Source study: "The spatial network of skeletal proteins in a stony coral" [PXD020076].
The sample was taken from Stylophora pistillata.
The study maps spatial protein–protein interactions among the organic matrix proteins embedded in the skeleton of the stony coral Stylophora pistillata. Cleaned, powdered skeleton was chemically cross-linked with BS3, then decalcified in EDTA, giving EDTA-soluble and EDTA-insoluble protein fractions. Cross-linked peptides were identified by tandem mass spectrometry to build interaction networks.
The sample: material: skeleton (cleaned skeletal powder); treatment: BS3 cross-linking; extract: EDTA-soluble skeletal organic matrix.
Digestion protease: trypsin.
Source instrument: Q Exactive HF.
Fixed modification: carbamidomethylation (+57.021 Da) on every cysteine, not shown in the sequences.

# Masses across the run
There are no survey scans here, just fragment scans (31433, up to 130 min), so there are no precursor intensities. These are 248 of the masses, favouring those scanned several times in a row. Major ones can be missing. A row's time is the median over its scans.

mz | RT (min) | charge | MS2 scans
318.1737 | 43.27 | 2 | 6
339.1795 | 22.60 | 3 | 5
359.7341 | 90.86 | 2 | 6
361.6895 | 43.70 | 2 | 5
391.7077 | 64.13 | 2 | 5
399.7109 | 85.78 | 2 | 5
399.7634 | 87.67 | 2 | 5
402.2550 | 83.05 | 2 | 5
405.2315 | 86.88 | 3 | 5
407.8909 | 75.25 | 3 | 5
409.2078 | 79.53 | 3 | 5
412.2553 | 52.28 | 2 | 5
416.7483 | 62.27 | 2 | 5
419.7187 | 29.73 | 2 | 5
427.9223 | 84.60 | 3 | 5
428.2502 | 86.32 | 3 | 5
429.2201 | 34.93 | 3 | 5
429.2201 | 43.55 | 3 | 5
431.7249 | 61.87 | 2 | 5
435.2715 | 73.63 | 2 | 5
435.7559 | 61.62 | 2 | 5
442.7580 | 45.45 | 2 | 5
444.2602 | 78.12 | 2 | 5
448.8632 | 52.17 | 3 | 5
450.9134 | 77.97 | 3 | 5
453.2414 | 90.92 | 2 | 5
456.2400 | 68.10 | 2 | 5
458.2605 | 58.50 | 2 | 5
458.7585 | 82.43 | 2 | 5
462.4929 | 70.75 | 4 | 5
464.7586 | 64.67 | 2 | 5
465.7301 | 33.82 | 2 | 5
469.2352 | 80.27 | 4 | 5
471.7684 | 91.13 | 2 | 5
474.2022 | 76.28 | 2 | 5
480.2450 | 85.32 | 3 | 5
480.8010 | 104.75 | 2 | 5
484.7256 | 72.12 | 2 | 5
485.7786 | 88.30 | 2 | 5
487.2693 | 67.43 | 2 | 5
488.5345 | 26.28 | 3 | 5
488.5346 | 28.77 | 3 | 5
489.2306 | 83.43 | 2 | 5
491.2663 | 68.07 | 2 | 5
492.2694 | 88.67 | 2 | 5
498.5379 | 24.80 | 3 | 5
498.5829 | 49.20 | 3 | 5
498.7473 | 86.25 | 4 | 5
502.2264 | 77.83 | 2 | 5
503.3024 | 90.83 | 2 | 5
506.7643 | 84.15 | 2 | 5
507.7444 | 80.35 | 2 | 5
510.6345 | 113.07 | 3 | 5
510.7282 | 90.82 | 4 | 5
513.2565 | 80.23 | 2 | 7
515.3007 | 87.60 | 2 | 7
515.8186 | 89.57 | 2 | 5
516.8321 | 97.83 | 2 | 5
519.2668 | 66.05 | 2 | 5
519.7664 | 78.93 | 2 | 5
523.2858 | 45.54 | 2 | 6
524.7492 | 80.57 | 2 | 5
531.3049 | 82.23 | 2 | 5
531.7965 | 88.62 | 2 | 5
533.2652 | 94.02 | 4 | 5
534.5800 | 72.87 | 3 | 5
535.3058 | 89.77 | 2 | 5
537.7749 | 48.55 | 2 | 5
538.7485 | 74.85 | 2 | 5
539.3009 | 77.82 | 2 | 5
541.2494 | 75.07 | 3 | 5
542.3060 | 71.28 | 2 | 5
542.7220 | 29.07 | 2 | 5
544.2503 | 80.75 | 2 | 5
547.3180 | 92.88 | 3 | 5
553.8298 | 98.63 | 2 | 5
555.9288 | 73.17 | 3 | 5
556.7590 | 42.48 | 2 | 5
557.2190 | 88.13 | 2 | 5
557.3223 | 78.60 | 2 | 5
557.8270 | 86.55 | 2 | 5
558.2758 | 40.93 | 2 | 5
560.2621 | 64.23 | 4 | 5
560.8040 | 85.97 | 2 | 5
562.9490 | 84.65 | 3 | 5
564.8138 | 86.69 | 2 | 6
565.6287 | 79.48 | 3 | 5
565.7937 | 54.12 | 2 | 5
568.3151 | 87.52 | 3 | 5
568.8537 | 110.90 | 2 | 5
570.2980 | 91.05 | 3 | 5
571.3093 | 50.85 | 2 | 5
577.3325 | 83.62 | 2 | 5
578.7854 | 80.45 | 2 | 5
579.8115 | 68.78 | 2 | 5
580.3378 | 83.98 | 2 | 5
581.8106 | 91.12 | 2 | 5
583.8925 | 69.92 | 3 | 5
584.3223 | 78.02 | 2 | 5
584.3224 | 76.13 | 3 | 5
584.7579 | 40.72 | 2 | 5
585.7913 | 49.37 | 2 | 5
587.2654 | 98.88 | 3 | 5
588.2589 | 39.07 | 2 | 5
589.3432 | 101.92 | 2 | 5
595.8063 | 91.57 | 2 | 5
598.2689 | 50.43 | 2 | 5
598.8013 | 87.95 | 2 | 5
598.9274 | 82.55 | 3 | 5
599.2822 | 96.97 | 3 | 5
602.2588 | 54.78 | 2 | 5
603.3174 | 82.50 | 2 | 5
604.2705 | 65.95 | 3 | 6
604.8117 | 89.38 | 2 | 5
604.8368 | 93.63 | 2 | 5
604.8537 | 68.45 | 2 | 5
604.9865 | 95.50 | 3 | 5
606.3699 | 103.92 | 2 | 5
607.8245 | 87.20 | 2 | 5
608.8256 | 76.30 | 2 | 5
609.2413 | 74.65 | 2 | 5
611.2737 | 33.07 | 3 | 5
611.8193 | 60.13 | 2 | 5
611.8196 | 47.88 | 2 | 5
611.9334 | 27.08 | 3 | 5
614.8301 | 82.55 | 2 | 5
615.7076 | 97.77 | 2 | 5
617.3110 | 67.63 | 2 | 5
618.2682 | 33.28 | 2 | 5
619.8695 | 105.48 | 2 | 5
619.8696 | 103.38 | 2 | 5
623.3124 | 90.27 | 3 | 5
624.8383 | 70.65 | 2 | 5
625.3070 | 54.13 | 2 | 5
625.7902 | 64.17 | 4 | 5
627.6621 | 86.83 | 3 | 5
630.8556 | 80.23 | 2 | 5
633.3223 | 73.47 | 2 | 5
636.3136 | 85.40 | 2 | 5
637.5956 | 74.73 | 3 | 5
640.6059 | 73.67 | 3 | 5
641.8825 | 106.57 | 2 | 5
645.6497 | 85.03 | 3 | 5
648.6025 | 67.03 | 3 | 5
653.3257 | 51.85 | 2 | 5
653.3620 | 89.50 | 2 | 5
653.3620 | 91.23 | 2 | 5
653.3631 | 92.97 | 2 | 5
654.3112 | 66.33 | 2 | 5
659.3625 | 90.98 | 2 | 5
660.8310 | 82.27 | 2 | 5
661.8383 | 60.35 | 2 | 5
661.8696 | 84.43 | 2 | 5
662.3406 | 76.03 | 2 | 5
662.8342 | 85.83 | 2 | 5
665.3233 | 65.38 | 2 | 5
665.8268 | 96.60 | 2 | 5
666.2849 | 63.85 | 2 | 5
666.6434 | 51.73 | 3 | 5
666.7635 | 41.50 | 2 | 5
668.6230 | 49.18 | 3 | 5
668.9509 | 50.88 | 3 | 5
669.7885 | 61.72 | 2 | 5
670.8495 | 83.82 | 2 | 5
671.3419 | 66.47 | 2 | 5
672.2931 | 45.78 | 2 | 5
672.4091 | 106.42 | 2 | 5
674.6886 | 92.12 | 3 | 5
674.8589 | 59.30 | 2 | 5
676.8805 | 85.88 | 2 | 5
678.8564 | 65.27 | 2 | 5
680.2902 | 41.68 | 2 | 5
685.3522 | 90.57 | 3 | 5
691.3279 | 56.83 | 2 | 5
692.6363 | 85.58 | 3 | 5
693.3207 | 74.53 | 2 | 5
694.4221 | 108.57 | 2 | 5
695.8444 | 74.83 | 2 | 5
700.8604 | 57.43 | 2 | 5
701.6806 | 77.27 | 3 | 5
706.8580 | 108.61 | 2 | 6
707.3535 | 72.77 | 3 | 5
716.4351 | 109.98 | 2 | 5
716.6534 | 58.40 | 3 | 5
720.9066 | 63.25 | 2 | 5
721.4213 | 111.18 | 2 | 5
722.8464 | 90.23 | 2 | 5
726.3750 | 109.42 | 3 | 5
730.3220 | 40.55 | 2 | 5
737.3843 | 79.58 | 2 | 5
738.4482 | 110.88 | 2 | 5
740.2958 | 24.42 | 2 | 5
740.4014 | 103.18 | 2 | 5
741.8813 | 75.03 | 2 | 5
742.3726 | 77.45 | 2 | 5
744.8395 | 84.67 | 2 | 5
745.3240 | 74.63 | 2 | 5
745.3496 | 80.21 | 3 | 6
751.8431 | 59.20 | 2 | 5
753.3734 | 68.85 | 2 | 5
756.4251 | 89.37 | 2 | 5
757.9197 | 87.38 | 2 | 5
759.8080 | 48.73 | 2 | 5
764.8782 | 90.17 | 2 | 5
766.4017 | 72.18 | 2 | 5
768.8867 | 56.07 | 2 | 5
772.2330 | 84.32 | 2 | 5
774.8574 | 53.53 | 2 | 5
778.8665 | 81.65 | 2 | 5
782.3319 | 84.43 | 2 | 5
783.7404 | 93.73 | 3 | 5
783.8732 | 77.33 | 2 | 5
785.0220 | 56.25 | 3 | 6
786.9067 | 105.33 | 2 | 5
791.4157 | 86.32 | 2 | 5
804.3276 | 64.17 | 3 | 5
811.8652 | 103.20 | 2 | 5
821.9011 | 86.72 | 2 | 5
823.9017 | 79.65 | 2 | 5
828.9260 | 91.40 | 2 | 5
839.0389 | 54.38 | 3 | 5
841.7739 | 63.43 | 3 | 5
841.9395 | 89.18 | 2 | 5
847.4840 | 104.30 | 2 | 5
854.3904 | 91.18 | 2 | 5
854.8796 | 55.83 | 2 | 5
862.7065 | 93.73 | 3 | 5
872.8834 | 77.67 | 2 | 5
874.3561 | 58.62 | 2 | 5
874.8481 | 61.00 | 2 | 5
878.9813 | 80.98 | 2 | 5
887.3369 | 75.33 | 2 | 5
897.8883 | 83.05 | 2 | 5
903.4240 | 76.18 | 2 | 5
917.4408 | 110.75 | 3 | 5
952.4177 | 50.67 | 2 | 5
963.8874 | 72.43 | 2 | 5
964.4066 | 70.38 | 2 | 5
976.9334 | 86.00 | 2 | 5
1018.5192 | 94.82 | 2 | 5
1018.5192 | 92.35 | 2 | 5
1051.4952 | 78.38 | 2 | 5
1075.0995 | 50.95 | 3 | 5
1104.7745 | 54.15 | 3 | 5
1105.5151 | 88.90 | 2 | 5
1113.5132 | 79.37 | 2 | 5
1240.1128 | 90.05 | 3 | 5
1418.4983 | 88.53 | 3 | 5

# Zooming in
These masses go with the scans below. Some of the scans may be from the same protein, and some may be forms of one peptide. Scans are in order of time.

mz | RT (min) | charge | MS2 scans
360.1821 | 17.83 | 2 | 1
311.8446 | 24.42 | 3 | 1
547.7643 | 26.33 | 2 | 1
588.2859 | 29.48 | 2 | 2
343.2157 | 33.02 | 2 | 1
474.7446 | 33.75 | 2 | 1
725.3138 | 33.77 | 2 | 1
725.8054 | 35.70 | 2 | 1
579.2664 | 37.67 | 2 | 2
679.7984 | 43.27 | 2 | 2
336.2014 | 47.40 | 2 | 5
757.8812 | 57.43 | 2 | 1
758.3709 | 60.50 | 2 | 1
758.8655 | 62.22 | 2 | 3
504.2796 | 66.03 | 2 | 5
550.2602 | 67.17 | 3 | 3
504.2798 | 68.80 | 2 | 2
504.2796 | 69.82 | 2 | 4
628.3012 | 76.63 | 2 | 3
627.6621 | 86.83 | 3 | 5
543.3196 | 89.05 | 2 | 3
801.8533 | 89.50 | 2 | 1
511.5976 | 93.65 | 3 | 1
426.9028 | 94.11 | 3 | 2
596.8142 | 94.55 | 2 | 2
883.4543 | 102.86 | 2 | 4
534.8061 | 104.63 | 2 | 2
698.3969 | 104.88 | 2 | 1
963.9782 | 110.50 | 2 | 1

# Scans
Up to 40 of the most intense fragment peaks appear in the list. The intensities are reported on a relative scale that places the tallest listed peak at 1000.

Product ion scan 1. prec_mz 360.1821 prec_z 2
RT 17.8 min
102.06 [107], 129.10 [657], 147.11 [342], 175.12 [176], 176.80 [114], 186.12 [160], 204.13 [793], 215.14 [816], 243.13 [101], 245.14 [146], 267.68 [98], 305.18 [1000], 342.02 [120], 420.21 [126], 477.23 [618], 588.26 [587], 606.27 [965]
ID: IEGN[Deamidated]TGK
Reliability: firm
Protein: Uncharacterized protein (AWC38_SpisGene4292, A0A2B4SPA7)
Peak annotations: y3 305.18 | y6 606.27 | a2 215.14 | y2 204.13 | y1-H2O 129.10 | y5 477.23 | y6-H2O 588.26 | y1 147.11 | y2-H2O 186.12 | y4 420.21 | immonium E 102.06 | b2 243.13

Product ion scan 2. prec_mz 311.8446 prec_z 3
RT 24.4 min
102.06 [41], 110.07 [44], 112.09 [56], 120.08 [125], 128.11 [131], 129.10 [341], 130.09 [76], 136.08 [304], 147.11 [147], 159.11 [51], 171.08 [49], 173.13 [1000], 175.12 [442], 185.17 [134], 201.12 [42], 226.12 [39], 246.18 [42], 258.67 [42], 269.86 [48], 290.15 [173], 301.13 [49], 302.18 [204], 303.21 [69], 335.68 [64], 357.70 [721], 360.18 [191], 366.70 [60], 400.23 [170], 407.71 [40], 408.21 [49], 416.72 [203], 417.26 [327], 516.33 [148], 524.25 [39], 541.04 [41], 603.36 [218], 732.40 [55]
ID: SIESVNKR selected as M+1
Reliability: firm
Protein: Low-density lipoprotein receptor-related protein 6 (LRP6, A0A2B4SW87)
Peak annotations: a2 173.13 | y6-H2O^2+ 357.70 | y1 175.12 | y3 417.26 | y5 603.36 | y5^2+ 302.18 | y3-NH3 400.23 | y4 516.33 | y2 303.21 | y6^2+ 366.70 | immonium R-NH3 112.09 | y6 732.40 | b2 201.12 | y4^2+ 258.67 | immonium E 102.06

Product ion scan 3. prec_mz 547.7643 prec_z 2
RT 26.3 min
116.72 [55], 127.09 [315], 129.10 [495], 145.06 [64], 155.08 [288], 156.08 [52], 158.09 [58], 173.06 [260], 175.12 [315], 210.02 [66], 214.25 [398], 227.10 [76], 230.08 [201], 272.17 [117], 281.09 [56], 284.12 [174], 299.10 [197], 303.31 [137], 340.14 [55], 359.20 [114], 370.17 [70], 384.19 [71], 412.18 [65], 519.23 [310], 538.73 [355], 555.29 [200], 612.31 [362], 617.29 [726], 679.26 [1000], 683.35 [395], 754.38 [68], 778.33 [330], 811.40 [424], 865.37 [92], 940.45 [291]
ID: GPEGAAGPPGQ[Deamidated]R
Reliability: good
Protein: Collagen alpha-1(XXVII) chain B (col27a1b, A0A2B4SV32)
Peak annotations: y9 811.40 | y7 683.35 | y6 612.31 | a2 127.09 | y1 175.12 | y10 940.45 | b2 155.08 | y5 555.29 | b3 284.12 | a5 384.19 | y8 754.38 | b5 412.18 | y1-NH3 158.09

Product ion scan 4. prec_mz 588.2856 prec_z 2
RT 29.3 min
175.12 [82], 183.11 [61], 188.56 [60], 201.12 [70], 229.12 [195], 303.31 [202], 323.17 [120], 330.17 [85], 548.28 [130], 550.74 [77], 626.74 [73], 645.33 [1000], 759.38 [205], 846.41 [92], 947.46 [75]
ID: LDTSNPSASQR
Reliability: firm
Protein: Collagen alpha-6(VI) chain (COL6A6, A0A2B4SLF6)
Peak annotations: y6 645.33 | y7 759.38 | b2 229.12 | y5 548.28 | y6^2+ 323.17 | y8 846.41 | b3 330.17 | y1 175.12 | y9 947.46 | a2 201.12

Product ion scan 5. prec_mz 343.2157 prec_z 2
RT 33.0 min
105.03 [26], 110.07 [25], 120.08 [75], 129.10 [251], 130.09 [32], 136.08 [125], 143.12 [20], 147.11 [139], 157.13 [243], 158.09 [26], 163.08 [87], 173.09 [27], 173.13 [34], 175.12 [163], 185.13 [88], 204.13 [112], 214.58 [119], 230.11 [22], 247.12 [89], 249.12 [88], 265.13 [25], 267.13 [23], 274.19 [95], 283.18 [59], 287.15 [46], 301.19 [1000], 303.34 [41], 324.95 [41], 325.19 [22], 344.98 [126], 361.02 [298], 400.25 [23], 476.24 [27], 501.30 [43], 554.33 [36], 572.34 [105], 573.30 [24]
ID: LATVPGK
Reliability: firm
Protein: Laminin subunit alpha-1 (LanA, A0A2B4SHC7)
Peak annotations: y3 301.19 | y1-H2O 129.10 | a2 157.13 | y1 147.11 | y2 204.13 | y6 572.34 | b2 185.13 | y3-H2O 283.18 | y5 501.30 | y6-H2O 554.33 | y1-NH3 130.09 | internal-AT 173.09 | y4 400.25

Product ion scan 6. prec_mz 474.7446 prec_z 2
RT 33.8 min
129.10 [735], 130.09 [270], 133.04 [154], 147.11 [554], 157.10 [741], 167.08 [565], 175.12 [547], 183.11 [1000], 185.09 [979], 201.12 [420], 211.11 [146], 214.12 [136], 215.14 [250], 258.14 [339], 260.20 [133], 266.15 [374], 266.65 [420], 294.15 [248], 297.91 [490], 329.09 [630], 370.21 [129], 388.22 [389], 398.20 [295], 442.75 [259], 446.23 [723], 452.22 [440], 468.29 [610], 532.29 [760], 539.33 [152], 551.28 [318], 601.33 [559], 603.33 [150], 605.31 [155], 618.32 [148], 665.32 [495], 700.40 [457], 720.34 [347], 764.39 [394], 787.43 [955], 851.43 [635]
ID: PSVNVGTM[Oxidation]K
Reliability: firm
Protein: Uncharacterized protein (AWC38_SpisGene4292, A0A2B4SPA7)
Peak annotations: b2 185.09 | y8-CH4SO 787.43 | a2 157.10 | y1-H2O 129.10 | y8 851.43 | b2-H2O 167.08 | y6-CH4SO 601.33 | y1 147.11 | y6 665.32 | y7-CH4SO 700.40 | y4 452.22 | y7 764.39 | y4-CH4SO 388.22 | b3-H2O 266.15 | internal-VGT 258.14 | y5 551.28 | b4 398.20 | y1-NH3 130.09 | p-CH4SO^2+ 442.75 | y2 294.15 | a4 370.21

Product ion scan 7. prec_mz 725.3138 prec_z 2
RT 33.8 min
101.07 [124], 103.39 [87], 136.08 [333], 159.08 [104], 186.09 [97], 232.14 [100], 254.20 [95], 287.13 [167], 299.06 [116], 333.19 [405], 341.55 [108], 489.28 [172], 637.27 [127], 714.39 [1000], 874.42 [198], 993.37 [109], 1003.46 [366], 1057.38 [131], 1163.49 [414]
ID: TGQCECPQGVTGR
Reliability: firm
Protein: Laminin subunit alpha-1 (LanA, A0A2B4SHC7)
Peak annotations: y7 714.39 | y10 1163.49 | y3 333.19 | y9 1003.46 | y8 874.42 | y5 489.28 | b3 287.13 | y11-H2O^2+ 637.27 | immonium Q 101.07 | b2 159.08 | y2 232.14 | internal-GQ 186.09

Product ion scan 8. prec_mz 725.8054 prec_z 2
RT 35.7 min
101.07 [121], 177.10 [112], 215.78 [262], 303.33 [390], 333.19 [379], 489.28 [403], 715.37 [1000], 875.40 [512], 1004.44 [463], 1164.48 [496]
Compared with scan 7, this peptide measures about 0.98 Da heavier. Recurring here: scan 7's y3 and y5. Shifted by that mass: scan 7's y7 to 715.37, y8 to 875.40, y9 to 1004.44, y10 to 1164.48.
ID: TGQCECPQ[Deamidated]GVTGR
Reliability: firm
Protein: Laminin subunit alpha-1 (LanA, A0A2B4SHC7)
Peak annotations: y7 715.37 | y8 875.40 | y10 1164.48 | y9 1004.44 | y5 489.28 | y3 333.19 | immonium Q 101.07

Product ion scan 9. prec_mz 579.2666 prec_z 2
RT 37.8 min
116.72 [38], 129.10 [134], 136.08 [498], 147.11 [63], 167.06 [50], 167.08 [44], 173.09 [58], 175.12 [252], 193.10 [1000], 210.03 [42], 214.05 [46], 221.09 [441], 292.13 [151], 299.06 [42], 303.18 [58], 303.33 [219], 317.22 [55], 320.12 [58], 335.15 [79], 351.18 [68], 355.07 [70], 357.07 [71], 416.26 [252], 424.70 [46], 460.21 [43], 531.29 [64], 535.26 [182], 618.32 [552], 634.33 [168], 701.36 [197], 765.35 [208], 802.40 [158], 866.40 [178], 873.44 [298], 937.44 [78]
ID: GYATM[Oxidation]SDIQR
Reliability: firm
Protein: Laminin subunit alpha-1 (LanA, A0A2B4SHC7)
Peak annotations: a2 193.10 | y5 618.32 | immonium Y 136.08 | b2 221.09 | y8-CH4SO 873.44 | y1 175.12 | y3 416.26 | y6 765.35 | y6-CH4SO 701.36 | y7 866.40 | y7-CH4SO 802.40 | b3 292.13 | y8 937.44 | y4 531.29 | internal-AT 173.09 | y2 303.18 | internal-ATM[Oxidation] 320.12 | y7-H2O^2+ 424.70 | y8-H2O^2+ 460.21

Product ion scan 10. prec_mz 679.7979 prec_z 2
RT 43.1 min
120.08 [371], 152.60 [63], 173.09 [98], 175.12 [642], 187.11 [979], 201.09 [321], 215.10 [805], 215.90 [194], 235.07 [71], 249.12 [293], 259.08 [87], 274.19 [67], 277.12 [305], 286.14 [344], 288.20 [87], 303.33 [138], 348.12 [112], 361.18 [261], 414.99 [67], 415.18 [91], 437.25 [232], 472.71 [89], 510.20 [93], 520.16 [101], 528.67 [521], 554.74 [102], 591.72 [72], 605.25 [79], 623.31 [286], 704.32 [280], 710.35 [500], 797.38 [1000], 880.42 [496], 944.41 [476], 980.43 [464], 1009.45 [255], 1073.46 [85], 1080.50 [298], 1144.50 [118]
ID: DVAEM[Oxidation]SSGEYVR
Reliability: firm
Protein: MACPF domain-containing protein (AWC38_SpisGene8915, A0A2B4SBI8)
Peak annotations: y7 797.38 | a2 187.11 | b2 215.10 | y1 175.12 | y6 710.35 | y8-CH4SO 880.42 | y8 944.41 | b3 286.14 | internal-AE 201.09 | y10-CH4SO 1080.50 | y5 623.31 | y9-CH4SO 1009.45 | y3 437.25 | y10 1144.50 | internal-AEM[Oxidation] 348.12 | internal-AE-CO 173.09 | b4 415.18 | y8^2+ 472.71 | y9 1073.46 | internal-M[Oxidation]S 235.07 | y2 274.19

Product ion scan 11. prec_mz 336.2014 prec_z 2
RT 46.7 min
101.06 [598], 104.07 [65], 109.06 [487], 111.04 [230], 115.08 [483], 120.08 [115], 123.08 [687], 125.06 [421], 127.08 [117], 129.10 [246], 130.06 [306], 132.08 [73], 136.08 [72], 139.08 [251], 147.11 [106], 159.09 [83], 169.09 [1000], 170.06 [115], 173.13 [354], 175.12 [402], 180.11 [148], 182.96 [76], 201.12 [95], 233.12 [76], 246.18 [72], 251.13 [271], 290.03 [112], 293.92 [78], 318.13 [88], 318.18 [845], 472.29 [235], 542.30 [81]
ID: unknown

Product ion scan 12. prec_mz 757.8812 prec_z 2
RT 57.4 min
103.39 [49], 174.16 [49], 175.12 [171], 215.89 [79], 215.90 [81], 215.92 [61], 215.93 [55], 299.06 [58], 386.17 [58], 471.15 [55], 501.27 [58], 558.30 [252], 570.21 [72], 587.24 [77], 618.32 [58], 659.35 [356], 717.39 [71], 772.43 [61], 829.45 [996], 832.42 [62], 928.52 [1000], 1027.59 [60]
ID: DSNGNVVGLTGPTQR
Reliability: firm
Protein: Uncharacterized protein (AWC38_SpisGene4292, A0A2B4SPA7)
Peak annotations: y9 928.52 | y8 829.45 | y6 659.35 | y5 558.30 | y1 175.12 | b6 587.24 | b6-NH3 570.21 | y7 772.43 | y10 1027.59 | y4 501.27 | b5-NH3 471.15

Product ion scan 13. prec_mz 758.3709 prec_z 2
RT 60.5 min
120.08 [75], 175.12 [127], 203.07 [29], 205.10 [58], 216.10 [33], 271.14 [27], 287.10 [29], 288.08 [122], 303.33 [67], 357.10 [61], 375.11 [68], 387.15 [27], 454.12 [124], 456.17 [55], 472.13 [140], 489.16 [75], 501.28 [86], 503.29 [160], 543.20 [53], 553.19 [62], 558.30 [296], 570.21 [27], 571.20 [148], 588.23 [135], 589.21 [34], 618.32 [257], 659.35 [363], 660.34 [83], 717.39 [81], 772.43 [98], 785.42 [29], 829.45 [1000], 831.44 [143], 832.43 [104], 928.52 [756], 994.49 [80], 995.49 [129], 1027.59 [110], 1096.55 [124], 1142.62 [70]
Relative to scan 12, this peptide measures about 0.98 Da heavier. The peaks in common include that scan's y1, y4, y5, y6, y7, y8, y9 and y10. Moved by the same mass: scan 12's b6 to 588.23.
ID: DSN[Deamidated]GNVVGLTGPTQR
Reliability: firm
Protein: Uncharacterized protein (AWC38_SpisGene4292, A0A2B4SPA7)
Peak annotations: y8 829.45 | y9 928.52 | y6 659.35 | y5 558.30 | b6-NH3 571.20 | b5-NH3 472.13 | b6 588.23 | y1 175.12 | y10 1027.59 | y7 772.43 | y4 501.28 | b5 489.16 | b4 375.11 | b4-H2O 357.10 | internal-N[Deamidated]GN 287.10 | b2 203.07 | b6-H2O 570.21 | internal-GNV 271.14

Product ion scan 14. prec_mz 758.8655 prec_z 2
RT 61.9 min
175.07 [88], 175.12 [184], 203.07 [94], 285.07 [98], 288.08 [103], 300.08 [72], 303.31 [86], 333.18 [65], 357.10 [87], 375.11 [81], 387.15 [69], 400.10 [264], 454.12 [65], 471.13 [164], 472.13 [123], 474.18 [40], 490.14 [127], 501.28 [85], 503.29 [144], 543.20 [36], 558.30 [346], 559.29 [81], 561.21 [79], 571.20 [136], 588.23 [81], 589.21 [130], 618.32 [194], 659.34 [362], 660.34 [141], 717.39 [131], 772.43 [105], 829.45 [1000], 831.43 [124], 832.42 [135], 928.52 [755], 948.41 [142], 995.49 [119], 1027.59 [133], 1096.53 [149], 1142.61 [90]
Compared with scan 13, this peptide measures about 0.99 Da heavier. Recurring here: scan 13's y1, y4, y5, y6, y7, y8, y9 and y10. Moved by the same mass: that scan's b5 to 490.14, b6 to 589.21.
ID: DSN[Deamidated]GN[Deamidated]VVGLTGPTQR
Reliability: firm
Protein: Uncharacterized protein (AWC38_SpisGene4292, A0A2B4SPA7)
Peak annotations: y8 829.45 | y9 928.52 | y6 659.34 | y5 558.30 | y1 175.12 | b6-H2O 571.20 | y10 1027.59 | b6 589.21 | b5 490.14 | b5-H2O 472.13 | y7 772.43 | internal-N[Deamidated]GN[Deamidated] 288.08 | b2 203.07 | y11 1142.61 | a2 175.07 | b4-H2O 357.10 | y4 501.28 | b4 375.11 | a6 561.21 | b3-H2O 300.08 | internal-N[Deamidated]GN[Deamidated]V 387.15

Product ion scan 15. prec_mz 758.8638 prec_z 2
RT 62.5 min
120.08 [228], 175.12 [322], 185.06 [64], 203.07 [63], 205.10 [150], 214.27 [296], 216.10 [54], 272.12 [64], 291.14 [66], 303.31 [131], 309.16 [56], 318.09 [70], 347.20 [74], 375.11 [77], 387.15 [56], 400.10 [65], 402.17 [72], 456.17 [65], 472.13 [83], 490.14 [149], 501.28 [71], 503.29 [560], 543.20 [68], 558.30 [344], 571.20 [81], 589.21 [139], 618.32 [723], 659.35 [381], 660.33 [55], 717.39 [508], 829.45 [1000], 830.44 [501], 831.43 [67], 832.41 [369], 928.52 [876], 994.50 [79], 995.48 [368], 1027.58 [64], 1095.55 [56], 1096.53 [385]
The same precursor as scan 14. Recurring here: that scan's b6, y1, y4, y5, y6, y8, y9 and y10.
ID: DSN[Deamidated]GN[Deamidated]VVGLTGPTQR
Reliability: firm
Protein: Uncharacterized protein (AWC38_SpisGene4292, A0A2B4SPA7)
Peak annotations: y8 829.45 | y9 928.52 | y6 659.35 | y5 558.30 | y1 175.12 | b5 490.14 | b6 589.21 | b5-H2O 472.13 | b6-H2O 571.20 | b4 375.11 | y4 501.28 | b3 318.09 | b2-H2O 185.06 | internal-GN[Deamidated]V 272.12 | y10 1027.58 | b2 203.07 | internal-N[Deamidated]GN[Deamidated]V 387.15

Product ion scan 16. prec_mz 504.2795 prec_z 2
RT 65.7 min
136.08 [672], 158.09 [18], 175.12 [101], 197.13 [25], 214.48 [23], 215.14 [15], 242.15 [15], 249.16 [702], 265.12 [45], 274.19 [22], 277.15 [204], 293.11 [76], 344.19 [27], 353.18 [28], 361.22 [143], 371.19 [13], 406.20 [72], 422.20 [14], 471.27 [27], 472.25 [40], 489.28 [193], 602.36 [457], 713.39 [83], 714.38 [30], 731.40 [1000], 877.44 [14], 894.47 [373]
ID: IYELQSVR
Reliability: good
Protein: Hemicentin-1 (HMCN1, A0A2B4SKM3)
Peak annotations: y6 731.40 | a2 249.16 | immonium Y 136.08 | y5 602.36 | y7 894.47 | b2 277.15 | y4 489.28 | y3 361.22 | y1 175.12 | y6-H2O 713.39 | internal-YE 293.11 | b3 406.20 | internal-YE-CO 265.12 | y4-NH3 472.25 | y6-NH3 714.38 | internal-ELQ-H2O 353.18 | y3-NH3 344.19 | y4-H2O 471.27 | y2 274.19 | y1-NH3 158.09 | internal-LQ 242.15 | y7-NH3 877.44 | internal-ELQ 371.19

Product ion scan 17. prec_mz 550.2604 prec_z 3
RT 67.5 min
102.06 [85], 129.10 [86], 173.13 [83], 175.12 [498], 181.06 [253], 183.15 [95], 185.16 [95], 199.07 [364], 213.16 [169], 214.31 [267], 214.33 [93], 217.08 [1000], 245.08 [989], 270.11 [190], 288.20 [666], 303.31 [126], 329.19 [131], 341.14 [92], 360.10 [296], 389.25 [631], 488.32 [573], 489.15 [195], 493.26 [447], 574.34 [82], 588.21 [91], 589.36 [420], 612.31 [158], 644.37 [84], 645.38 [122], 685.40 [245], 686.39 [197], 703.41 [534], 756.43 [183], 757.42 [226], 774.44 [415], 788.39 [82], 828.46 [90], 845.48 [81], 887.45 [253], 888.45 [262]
ID: DEDEVDTAANTVTIR
Reliability: firm
Protein: Uncharacterized protein (AWC38_SpisGene4292, A0A2B4SPA7)
Peak annotations: a2 217.08 | b2 245.08 | y2 288.20 | y3 389.25 | y4 488.32 | y6 703.41 | y1 175.12 | y5 589.36 | y7 774.44 | b3 360.10 | y6-H2O 685.40 | y7-NH3 757.42 | y6-NH3 686.39 | b4 489.15 | y7-H2O 756.43 | b5 588.21 | y8-NH3 828.46 | immonium E 102.06 | y8 845.48

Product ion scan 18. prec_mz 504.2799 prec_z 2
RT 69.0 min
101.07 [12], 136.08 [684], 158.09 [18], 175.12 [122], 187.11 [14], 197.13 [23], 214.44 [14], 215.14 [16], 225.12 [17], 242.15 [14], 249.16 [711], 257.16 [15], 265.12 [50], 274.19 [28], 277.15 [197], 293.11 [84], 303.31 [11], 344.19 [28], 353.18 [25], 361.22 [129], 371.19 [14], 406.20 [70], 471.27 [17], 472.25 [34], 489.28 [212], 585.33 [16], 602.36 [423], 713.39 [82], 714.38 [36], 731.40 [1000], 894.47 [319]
The same precursor as scan 16, but 3 min later. The peaks in common include that scan's b3, y1, y2, y3, y4, y5, y6 and y7.
ID: IYELQSVR
Reliability: good
Protein: Hemicentin-1 (HMCN1, A0A2B4SKM3)
Peak annotations: y6 731.40 | a2 249.16 | immonium Y 136.08 | y5 602.36 | y7 894.47 | y4 489.28 | b2 277.15 | y3 361.22 | y1 175.12 | internal-YE 293.11 | y6-H2O 713.39 | b3 406.20 | internal-YE-CO 265.12 | y6-NH3 714.38 | y4-NH3 472.25 | y3-NH3 344.19 | y2 274.19 | internal-ELQ-H2O 353.18 | y1-NH3 158.09 | y4-H2O 471.27 | y5-NH3 585.33 | y2-NH3 257.16 | internal-SV 187.11 | internal-LQ 242.15 | internal-ELQ 371.19 | immonium Q 101.07

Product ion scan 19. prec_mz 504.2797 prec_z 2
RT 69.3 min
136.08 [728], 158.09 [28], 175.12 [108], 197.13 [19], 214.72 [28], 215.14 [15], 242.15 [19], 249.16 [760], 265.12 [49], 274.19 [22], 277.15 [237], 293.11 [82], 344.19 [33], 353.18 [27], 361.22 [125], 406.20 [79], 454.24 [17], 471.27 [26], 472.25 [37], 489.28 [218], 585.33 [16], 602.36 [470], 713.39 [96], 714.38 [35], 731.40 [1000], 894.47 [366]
Same precursor as scan 16, but 4 min later. Shared peaks include that scan's b3, y1, y2, y3, y4, y5, y6 and y7.
ID: IYELQSVR
Reliability: good
Protein: Hemicentin-1 (HMCN1, A0A2B4SKM3)
Peak annotations: y6 731.40 | a2 249.16 | immonium Y 136.08 | y5 602.36 | y7 894.47 | b2 277.15 | y4 489.28 | y3 361.22 | y1 175.12 | y6-H2O 713.39 | internal-YE 293.11 | b3 406.20 | internal-YE-CO 265.12 | y4-NH3 472.25 | y3-NH3 344.19 | y1-NH3 158.09 | y4-H2O 471.27 | y2 274.19 | internal-LQ 242.15 | y5-NH3 585.33

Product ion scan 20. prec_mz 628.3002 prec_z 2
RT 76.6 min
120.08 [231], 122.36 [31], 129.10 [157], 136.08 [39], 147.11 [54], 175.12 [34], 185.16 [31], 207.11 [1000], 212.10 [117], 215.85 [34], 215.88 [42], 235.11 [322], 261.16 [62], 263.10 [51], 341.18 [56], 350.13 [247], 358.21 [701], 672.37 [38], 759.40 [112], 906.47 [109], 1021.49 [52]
ID: SFDFSTNVPNK
Reliability: firm
Protein: Collagen alpha-6(VI) chain (COL6A6, A0A2B4SLF6)
Peak annotations: a2 207.11 | y3 358.21 | b2 235.11 | b3 350.13 | immonium F 120.08 | y1-H2O 129.10 | internal-PN 212.10 | y7 759.40 | y8 906.47 | y2 261.16 | y3-NH3 341.18 | y1 147.11 | y9 1021.49 | internal-FD 263.10 | y6 672.37

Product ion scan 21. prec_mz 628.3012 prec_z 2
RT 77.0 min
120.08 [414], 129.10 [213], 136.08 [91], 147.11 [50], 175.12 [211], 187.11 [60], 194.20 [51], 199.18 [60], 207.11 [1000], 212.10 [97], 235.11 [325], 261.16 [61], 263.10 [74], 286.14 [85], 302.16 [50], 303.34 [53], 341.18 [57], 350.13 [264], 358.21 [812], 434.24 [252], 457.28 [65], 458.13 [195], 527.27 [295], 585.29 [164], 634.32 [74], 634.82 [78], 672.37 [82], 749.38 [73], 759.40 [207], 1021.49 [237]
The same precursor as scan 20 and at about the same time. Shared peaks include that scan's b2, b3, y1, y2, y3, y6, y7 and y9.
ID: SFDFSTNVPNK
Reliability: firm
Protein: Collagen alpha-6(VI) chain (COL6A6, A0A2B4SLF6)
Peak annotations: a2 207.11 | y3 358.21 | immonium F 120.08 | b2 235.11 | b3 350.13 | y9 1021.49 | y1-H2O 129.10 | y7 759.40 | internal-PN 212.10 | y6 672.37 | internal-FD 263.10 | y4 457.28 | y2 261.16 | y3-NH3 341.18 | y1 147.11

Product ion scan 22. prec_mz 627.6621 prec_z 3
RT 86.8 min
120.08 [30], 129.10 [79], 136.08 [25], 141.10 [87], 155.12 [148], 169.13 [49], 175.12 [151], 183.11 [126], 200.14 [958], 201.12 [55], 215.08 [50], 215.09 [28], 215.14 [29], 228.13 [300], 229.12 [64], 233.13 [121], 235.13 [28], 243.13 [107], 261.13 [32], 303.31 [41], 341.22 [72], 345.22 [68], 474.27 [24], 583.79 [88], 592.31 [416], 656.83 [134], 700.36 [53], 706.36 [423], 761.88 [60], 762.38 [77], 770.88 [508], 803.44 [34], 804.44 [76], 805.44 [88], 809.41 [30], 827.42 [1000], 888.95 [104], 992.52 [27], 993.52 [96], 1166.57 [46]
ID: NIIEVEPTERPEEVAR
Reliability: firm
Protein: Collagen alpha-6(VI) chain (COL6A6, A0A2B4SLF6)
Peak annotations: y14^2+ 827.42 | a2 200.14 | y13^2+ 770.88 | y12^2+ 706.36 | y10^2+ 592.31 | b2 228.13 | y1 175.12 | y11^2+ 656.83 | internal-IE 243.13 | y10-NH3^2+ 583.79 | y13-H2O^2+ isotope 762.38 | b3 341.22 | y3 345.22 | internal-EV 229.12 | y13-H2O^2+ 761.88 | internal-EV-CO 201.12 | y6 700.36 | y10-NH3 1166.57 | b14-H2O^2+ 809.41 | internal-IE-CO 215.14 | y4 474.27

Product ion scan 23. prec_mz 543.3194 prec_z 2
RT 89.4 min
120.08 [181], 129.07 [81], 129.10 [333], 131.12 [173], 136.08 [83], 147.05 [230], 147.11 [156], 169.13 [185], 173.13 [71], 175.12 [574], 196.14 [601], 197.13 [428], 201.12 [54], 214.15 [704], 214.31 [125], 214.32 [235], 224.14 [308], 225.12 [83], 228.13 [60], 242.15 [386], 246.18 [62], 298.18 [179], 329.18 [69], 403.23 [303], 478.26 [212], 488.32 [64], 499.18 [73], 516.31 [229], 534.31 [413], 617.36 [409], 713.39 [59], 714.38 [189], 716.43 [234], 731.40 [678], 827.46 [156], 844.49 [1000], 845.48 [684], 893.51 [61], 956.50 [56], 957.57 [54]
ID: QIINTIIDR
Reliability: firm
Protein: a variant or close relative of Collagen alpha-6(VI) chain (COL6A6, A0A2B4SLF6)
Peak annotations: y7 844.49 | a2 214.15 | y6 731.40 | y1 175.12 | p-H2O^2+ 534.31 | y5 617.36 | b2 242.15 | b2-H2O 224.14 | y3 403.23 | y4 516.31 | y6-NH3 714.38 | y7-NH3 827.46 | b2-NH3 225.12 | internal-INT 329.18 | b8-H2O 893.51 | internal-IN 228.13 | y6-H2O 713.39 | y8 957.57

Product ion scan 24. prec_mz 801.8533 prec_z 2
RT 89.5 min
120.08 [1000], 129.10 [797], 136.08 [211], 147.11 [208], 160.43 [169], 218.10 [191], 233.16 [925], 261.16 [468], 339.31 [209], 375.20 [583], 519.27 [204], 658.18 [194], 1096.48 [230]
ID: IFNMGGNSEM[Oxidation]MLN[Deamidated]K
Reliability: tentative
Protein: Uncharacterized protein (AWC38_SpisGene4292, A0A2B4SPA7), if the peptide is right
Peak annotations: immonium F 120.08 | a2 233.16 | y1-H2O 129.10 | b3 375.20 | b2 261.16 | y1 147.11

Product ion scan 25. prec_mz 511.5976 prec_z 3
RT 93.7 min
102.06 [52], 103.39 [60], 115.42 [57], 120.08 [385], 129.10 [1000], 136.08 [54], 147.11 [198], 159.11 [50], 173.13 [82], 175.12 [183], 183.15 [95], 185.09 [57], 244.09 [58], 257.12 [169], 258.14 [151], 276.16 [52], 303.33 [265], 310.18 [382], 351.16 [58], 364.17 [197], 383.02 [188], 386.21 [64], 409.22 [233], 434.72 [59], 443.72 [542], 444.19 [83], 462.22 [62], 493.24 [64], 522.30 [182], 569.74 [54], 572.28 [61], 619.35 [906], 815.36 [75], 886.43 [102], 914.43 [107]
ID: unknown

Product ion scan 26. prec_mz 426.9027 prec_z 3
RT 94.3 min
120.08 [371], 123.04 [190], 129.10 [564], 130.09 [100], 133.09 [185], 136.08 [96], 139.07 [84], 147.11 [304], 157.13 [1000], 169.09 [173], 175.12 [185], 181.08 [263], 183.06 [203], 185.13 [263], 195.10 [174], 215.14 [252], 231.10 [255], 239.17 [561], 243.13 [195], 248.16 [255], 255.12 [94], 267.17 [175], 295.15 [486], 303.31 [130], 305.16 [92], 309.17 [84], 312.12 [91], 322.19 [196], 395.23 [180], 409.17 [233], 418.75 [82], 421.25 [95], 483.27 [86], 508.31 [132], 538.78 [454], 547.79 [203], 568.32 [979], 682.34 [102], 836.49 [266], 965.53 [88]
ID: ALEEAEKLFTK
Reliability: firm
Protein: Collagen alpha-6(VI) chain (COL6A6, A0A2B4SLF6)
Peak annotations: a2 157.13 | y1-H2O 129.10 | y9-H2O^2+ 538.78 | immonium F 120.08 | y1 147.11 | y7 836.49 | b2 185.13 | y2 248.16 | y9^2+ 547.79 | y3 395.23 | y4 508.31 | y1-NH3 130.09 | y8 965.53 | y8^2+ 483.27 | y7^2+ 418.75

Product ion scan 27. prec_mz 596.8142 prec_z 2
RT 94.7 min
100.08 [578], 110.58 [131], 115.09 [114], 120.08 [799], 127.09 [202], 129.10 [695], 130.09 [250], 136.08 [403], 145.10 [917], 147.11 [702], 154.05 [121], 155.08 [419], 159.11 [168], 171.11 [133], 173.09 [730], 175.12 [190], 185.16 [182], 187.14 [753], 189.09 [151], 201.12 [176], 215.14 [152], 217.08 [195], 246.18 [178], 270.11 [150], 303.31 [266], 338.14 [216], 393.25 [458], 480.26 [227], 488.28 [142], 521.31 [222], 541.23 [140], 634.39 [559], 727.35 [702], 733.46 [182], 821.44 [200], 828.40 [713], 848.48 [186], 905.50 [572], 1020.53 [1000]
ID: ATDGDVLQFVK
Reliability: firm
Protein: MACPF domain-containing protein (AWC38_SpisGene8915, A0A2B4SBI8)
Peak annotations: y9 1020.53 | a2 145.10 | immonium F 120.08 | b2 173.09 | y1 147.11 | y1-H2O 129.10 | y8 905.50 | y5 634.39 | y3 393.25 | b2-H2O 155.08 | y1-NH3 130.09 | y4 521.31 | internal-TD 217.08 | y7 848.48 | y6 733.46 | y2 246.18 | internal-TD-CO 189.09 | b3-H2O 270.11 | internal-VLQF 488.28 | b6-H2O 541.23

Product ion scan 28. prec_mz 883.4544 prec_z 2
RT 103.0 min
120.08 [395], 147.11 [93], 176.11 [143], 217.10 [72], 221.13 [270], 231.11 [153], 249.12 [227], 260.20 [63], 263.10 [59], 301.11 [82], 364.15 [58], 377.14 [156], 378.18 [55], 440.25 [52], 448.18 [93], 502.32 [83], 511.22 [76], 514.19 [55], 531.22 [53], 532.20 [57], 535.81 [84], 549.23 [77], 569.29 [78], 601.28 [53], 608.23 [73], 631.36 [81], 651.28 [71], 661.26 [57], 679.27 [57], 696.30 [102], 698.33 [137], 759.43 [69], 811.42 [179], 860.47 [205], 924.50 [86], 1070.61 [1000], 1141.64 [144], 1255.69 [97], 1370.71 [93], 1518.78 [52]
ID: FTFDNAPITQEELIK
Reliability: firm
Protein: Collagen alpha-6(VI) chain (COL6A6, A0A2B4SLF6)
Peak annotations: y9 1070.61 | immonium F 120.08 | a2 221.13 | b2 249.12 | y7 860.47 | internal-FDN 377.14 | b2-H2O 231.11 | y10 1141.64 | internal-PITQEE 698.33 | b6 696.30 | y11 1255.69 | y1 147.11 | y12 1370.71 | internal-FDNA 448.18 | y9^2+ 535.81 | y4 502.32 | internal-DNA 301.11 | y5 631.36 | internal-PITQE 569.29 | b4 511.22 | b5-NH3 608.23 | y6 759.43 | y2 260.20 | internal-FD 263.10 | internal-TFD 364.15 | b6-NH3 679.27 | b3-H2O 378.18 | internal-PITQ 440.25

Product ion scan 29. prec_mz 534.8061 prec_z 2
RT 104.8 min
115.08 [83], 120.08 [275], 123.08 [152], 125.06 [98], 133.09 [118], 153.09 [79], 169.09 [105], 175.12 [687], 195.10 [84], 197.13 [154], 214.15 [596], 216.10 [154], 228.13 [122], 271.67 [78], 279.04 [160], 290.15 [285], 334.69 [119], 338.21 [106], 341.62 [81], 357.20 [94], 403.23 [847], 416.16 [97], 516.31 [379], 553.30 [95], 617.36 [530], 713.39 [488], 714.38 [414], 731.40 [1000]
Compared with scan 23, this peptide measures about 17.03 Da lighter. The peaks in common include scan 23's y1, y3, y4, y5 and y6.
ID: [Gln->pyro-Glu]-QIINTIIDR
Reliability: firm
Protein: a variant or close relative of Collagen alpha-6(VI) chain (COL6A6, A0A2B4SLF6)
Peak annotations: y6 731.40 | y3 403.23 | y1 175.12 | y5 617.36 | y6-H2O 713.39 | y6-NH3 714.38 | y4 516.31 | y2 290.15 | a2 197.13 | internal-NT 216.10 | internal-IN 228.13 | b3 338.21 | b5 553.30 | y6-H2O^2+ 357.20

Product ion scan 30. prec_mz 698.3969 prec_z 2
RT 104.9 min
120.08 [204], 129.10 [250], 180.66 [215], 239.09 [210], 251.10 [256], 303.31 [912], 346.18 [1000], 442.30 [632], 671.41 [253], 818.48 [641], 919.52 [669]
ID: YSLITFGATPVVK
Reliability: good
Protein: Agrin (AGRN, A0A2B4SE78)
Peak annotations: b3-H2O 346.18 | y9 919.52 | y8 818.48 | y4 442.30 | b2 251.10 | y7 671.41 | y1-H2O 129.10 | immonium F 120.08

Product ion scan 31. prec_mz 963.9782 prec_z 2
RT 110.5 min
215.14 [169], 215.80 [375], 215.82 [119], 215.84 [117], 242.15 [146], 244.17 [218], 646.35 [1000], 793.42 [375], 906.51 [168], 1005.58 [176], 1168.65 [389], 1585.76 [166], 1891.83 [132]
ID: GALTGN[Deamidated]N[Deamidated]EYVLFPTGFPK
Reliability: good
Protein: Uncharacterized protein (AWC38_SpisGene4292, A0A2B4SPA7)
Peak annotations: y6 646.35 | y10 1168.65 | y7 793.42 | y2 244.17 | y9 1005.58 | internal-LT 215.14 | y8 906.51 | b3 242.15

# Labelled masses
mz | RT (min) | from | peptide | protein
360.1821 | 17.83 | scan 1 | IEGN[Deamidated]TGK | Uncharacterized protein (A0A2B4SPA7)
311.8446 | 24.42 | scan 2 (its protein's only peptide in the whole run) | SIESVNKR selected as M+1 | LRP6 (rests on one peptide)
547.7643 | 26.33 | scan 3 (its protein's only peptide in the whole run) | GPEGAAGPPGQ[Deamidated]R | col27a1b (rests on one peptide)
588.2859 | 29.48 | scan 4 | LDTSNPSASQR | COL6A6
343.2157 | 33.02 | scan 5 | LATVPGK | LanA
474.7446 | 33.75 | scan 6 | PSVNVGTM[Oxidation]K | Uncharacterized protein (A0A2B4SPA7)
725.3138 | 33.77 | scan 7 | TGQCECPQGVTGR | LanA
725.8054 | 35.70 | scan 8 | TGQCECPQ[Deamidated]GVTGR | LanA
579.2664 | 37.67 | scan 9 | GYATM[Oxidation]SDIQR | LanA
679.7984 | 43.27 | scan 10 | DVAEM[Oxidation]SSGEYVR | MACPF domain-containing protein (A0A2B4SBI8)
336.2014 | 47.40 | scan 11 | unassigned | -
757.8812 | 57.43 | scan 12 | DSNGNVVGLTGPTQR | Uncharacterized protein (A0A2B4SPA7)
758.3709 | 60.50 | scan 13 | DSN[Deamidated]GNVVGLTGPTQR | Uncharacterized protein (A0A2B4SPA7)
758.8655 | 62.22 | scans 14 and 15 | DSN[Deamidated]GN[Deamidated]VVGLTGPTQR | Uncharacterized protein (A0A2B4SPA7)
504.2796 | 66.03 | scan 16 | IYELQSVR | HMCN1
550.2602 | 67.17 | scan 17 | DEDEVDTAANTVTIR | Uncharacterized protein (A0A2B4SPA7)
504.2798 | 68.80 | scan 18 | IYELQSVR | HMCN1
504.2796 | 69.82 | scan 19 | IYELQSVR | HMCN1
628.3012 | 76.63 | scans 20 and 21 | SFDFSTNVPNK | COL6A6
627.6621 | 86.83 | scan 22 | NIIEVEPTERPEEVAR | COL6A6
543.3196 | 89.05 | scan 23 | QIINTIIDR | a variant or close relative of COL6A6
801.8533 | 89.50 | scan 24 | IFNMGGNSEM[Oxidation]MLN[Deamidated]K (only a guess) | Uncharacterized protein (A0A2B4SPA7), if the peptide is right
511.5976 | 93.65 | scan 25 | unassigned | -
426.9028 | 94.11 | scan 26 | ALEEAEKLFTK | COL6A6
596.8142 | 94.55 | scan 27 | ATDGDVLQFVK | MACPF domain-containing protein (A0A2B4SBI8)
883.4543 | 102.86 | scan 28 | FTFDNAPITQEELIK | COL6A6
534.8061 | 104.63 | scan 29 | [Gln->pyro-Glu]-QIINTIIDR | a variant or close relative of COL6A6
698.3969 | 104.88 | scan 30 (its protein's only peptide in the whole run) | YSLITFGATPVVK | AGRN (rests on one peptide)
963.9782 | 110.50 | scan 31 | GALTGN[Deamidated]N[Deamidated]EYVLFPTGFPK | Uncharacterized protein (A0A2B4SPA7)

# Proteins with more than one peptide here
- Scans 1, 6, 12, 13, 14, 15, 17 and 31: 5 peptides of Uncharacterized protein (AWC38_SpisGene4292, A0A2B4SPA7). These scans cover residues 29-43, 287-293, 331-345, 506-523 and 548-556 of its 587 residues. Scan 24 may belong here too.
- Scans 4, 20, 21, 22, 23, 26, 28 and 29: 6 peptides of Collagen alpha-6(VI) chain (COL6A6, A0A2B4SLF6) or of its close relatives.
- Scans 5, 7, 8 and 9: 3 peptides of Laminin subunit alpha-1 (LanA, A0A2B4SHC7). These scans cover residues 59-65, 878-887 and 2030-2042 of its 3556 residues.
- Scans 10 and 27: 2 peptides of MACPF domain-containing protein (AWC38_SpisGene8915, A0A2B4SBI8). These scans cover residues 443-454 and 492-502 of its 810 residues.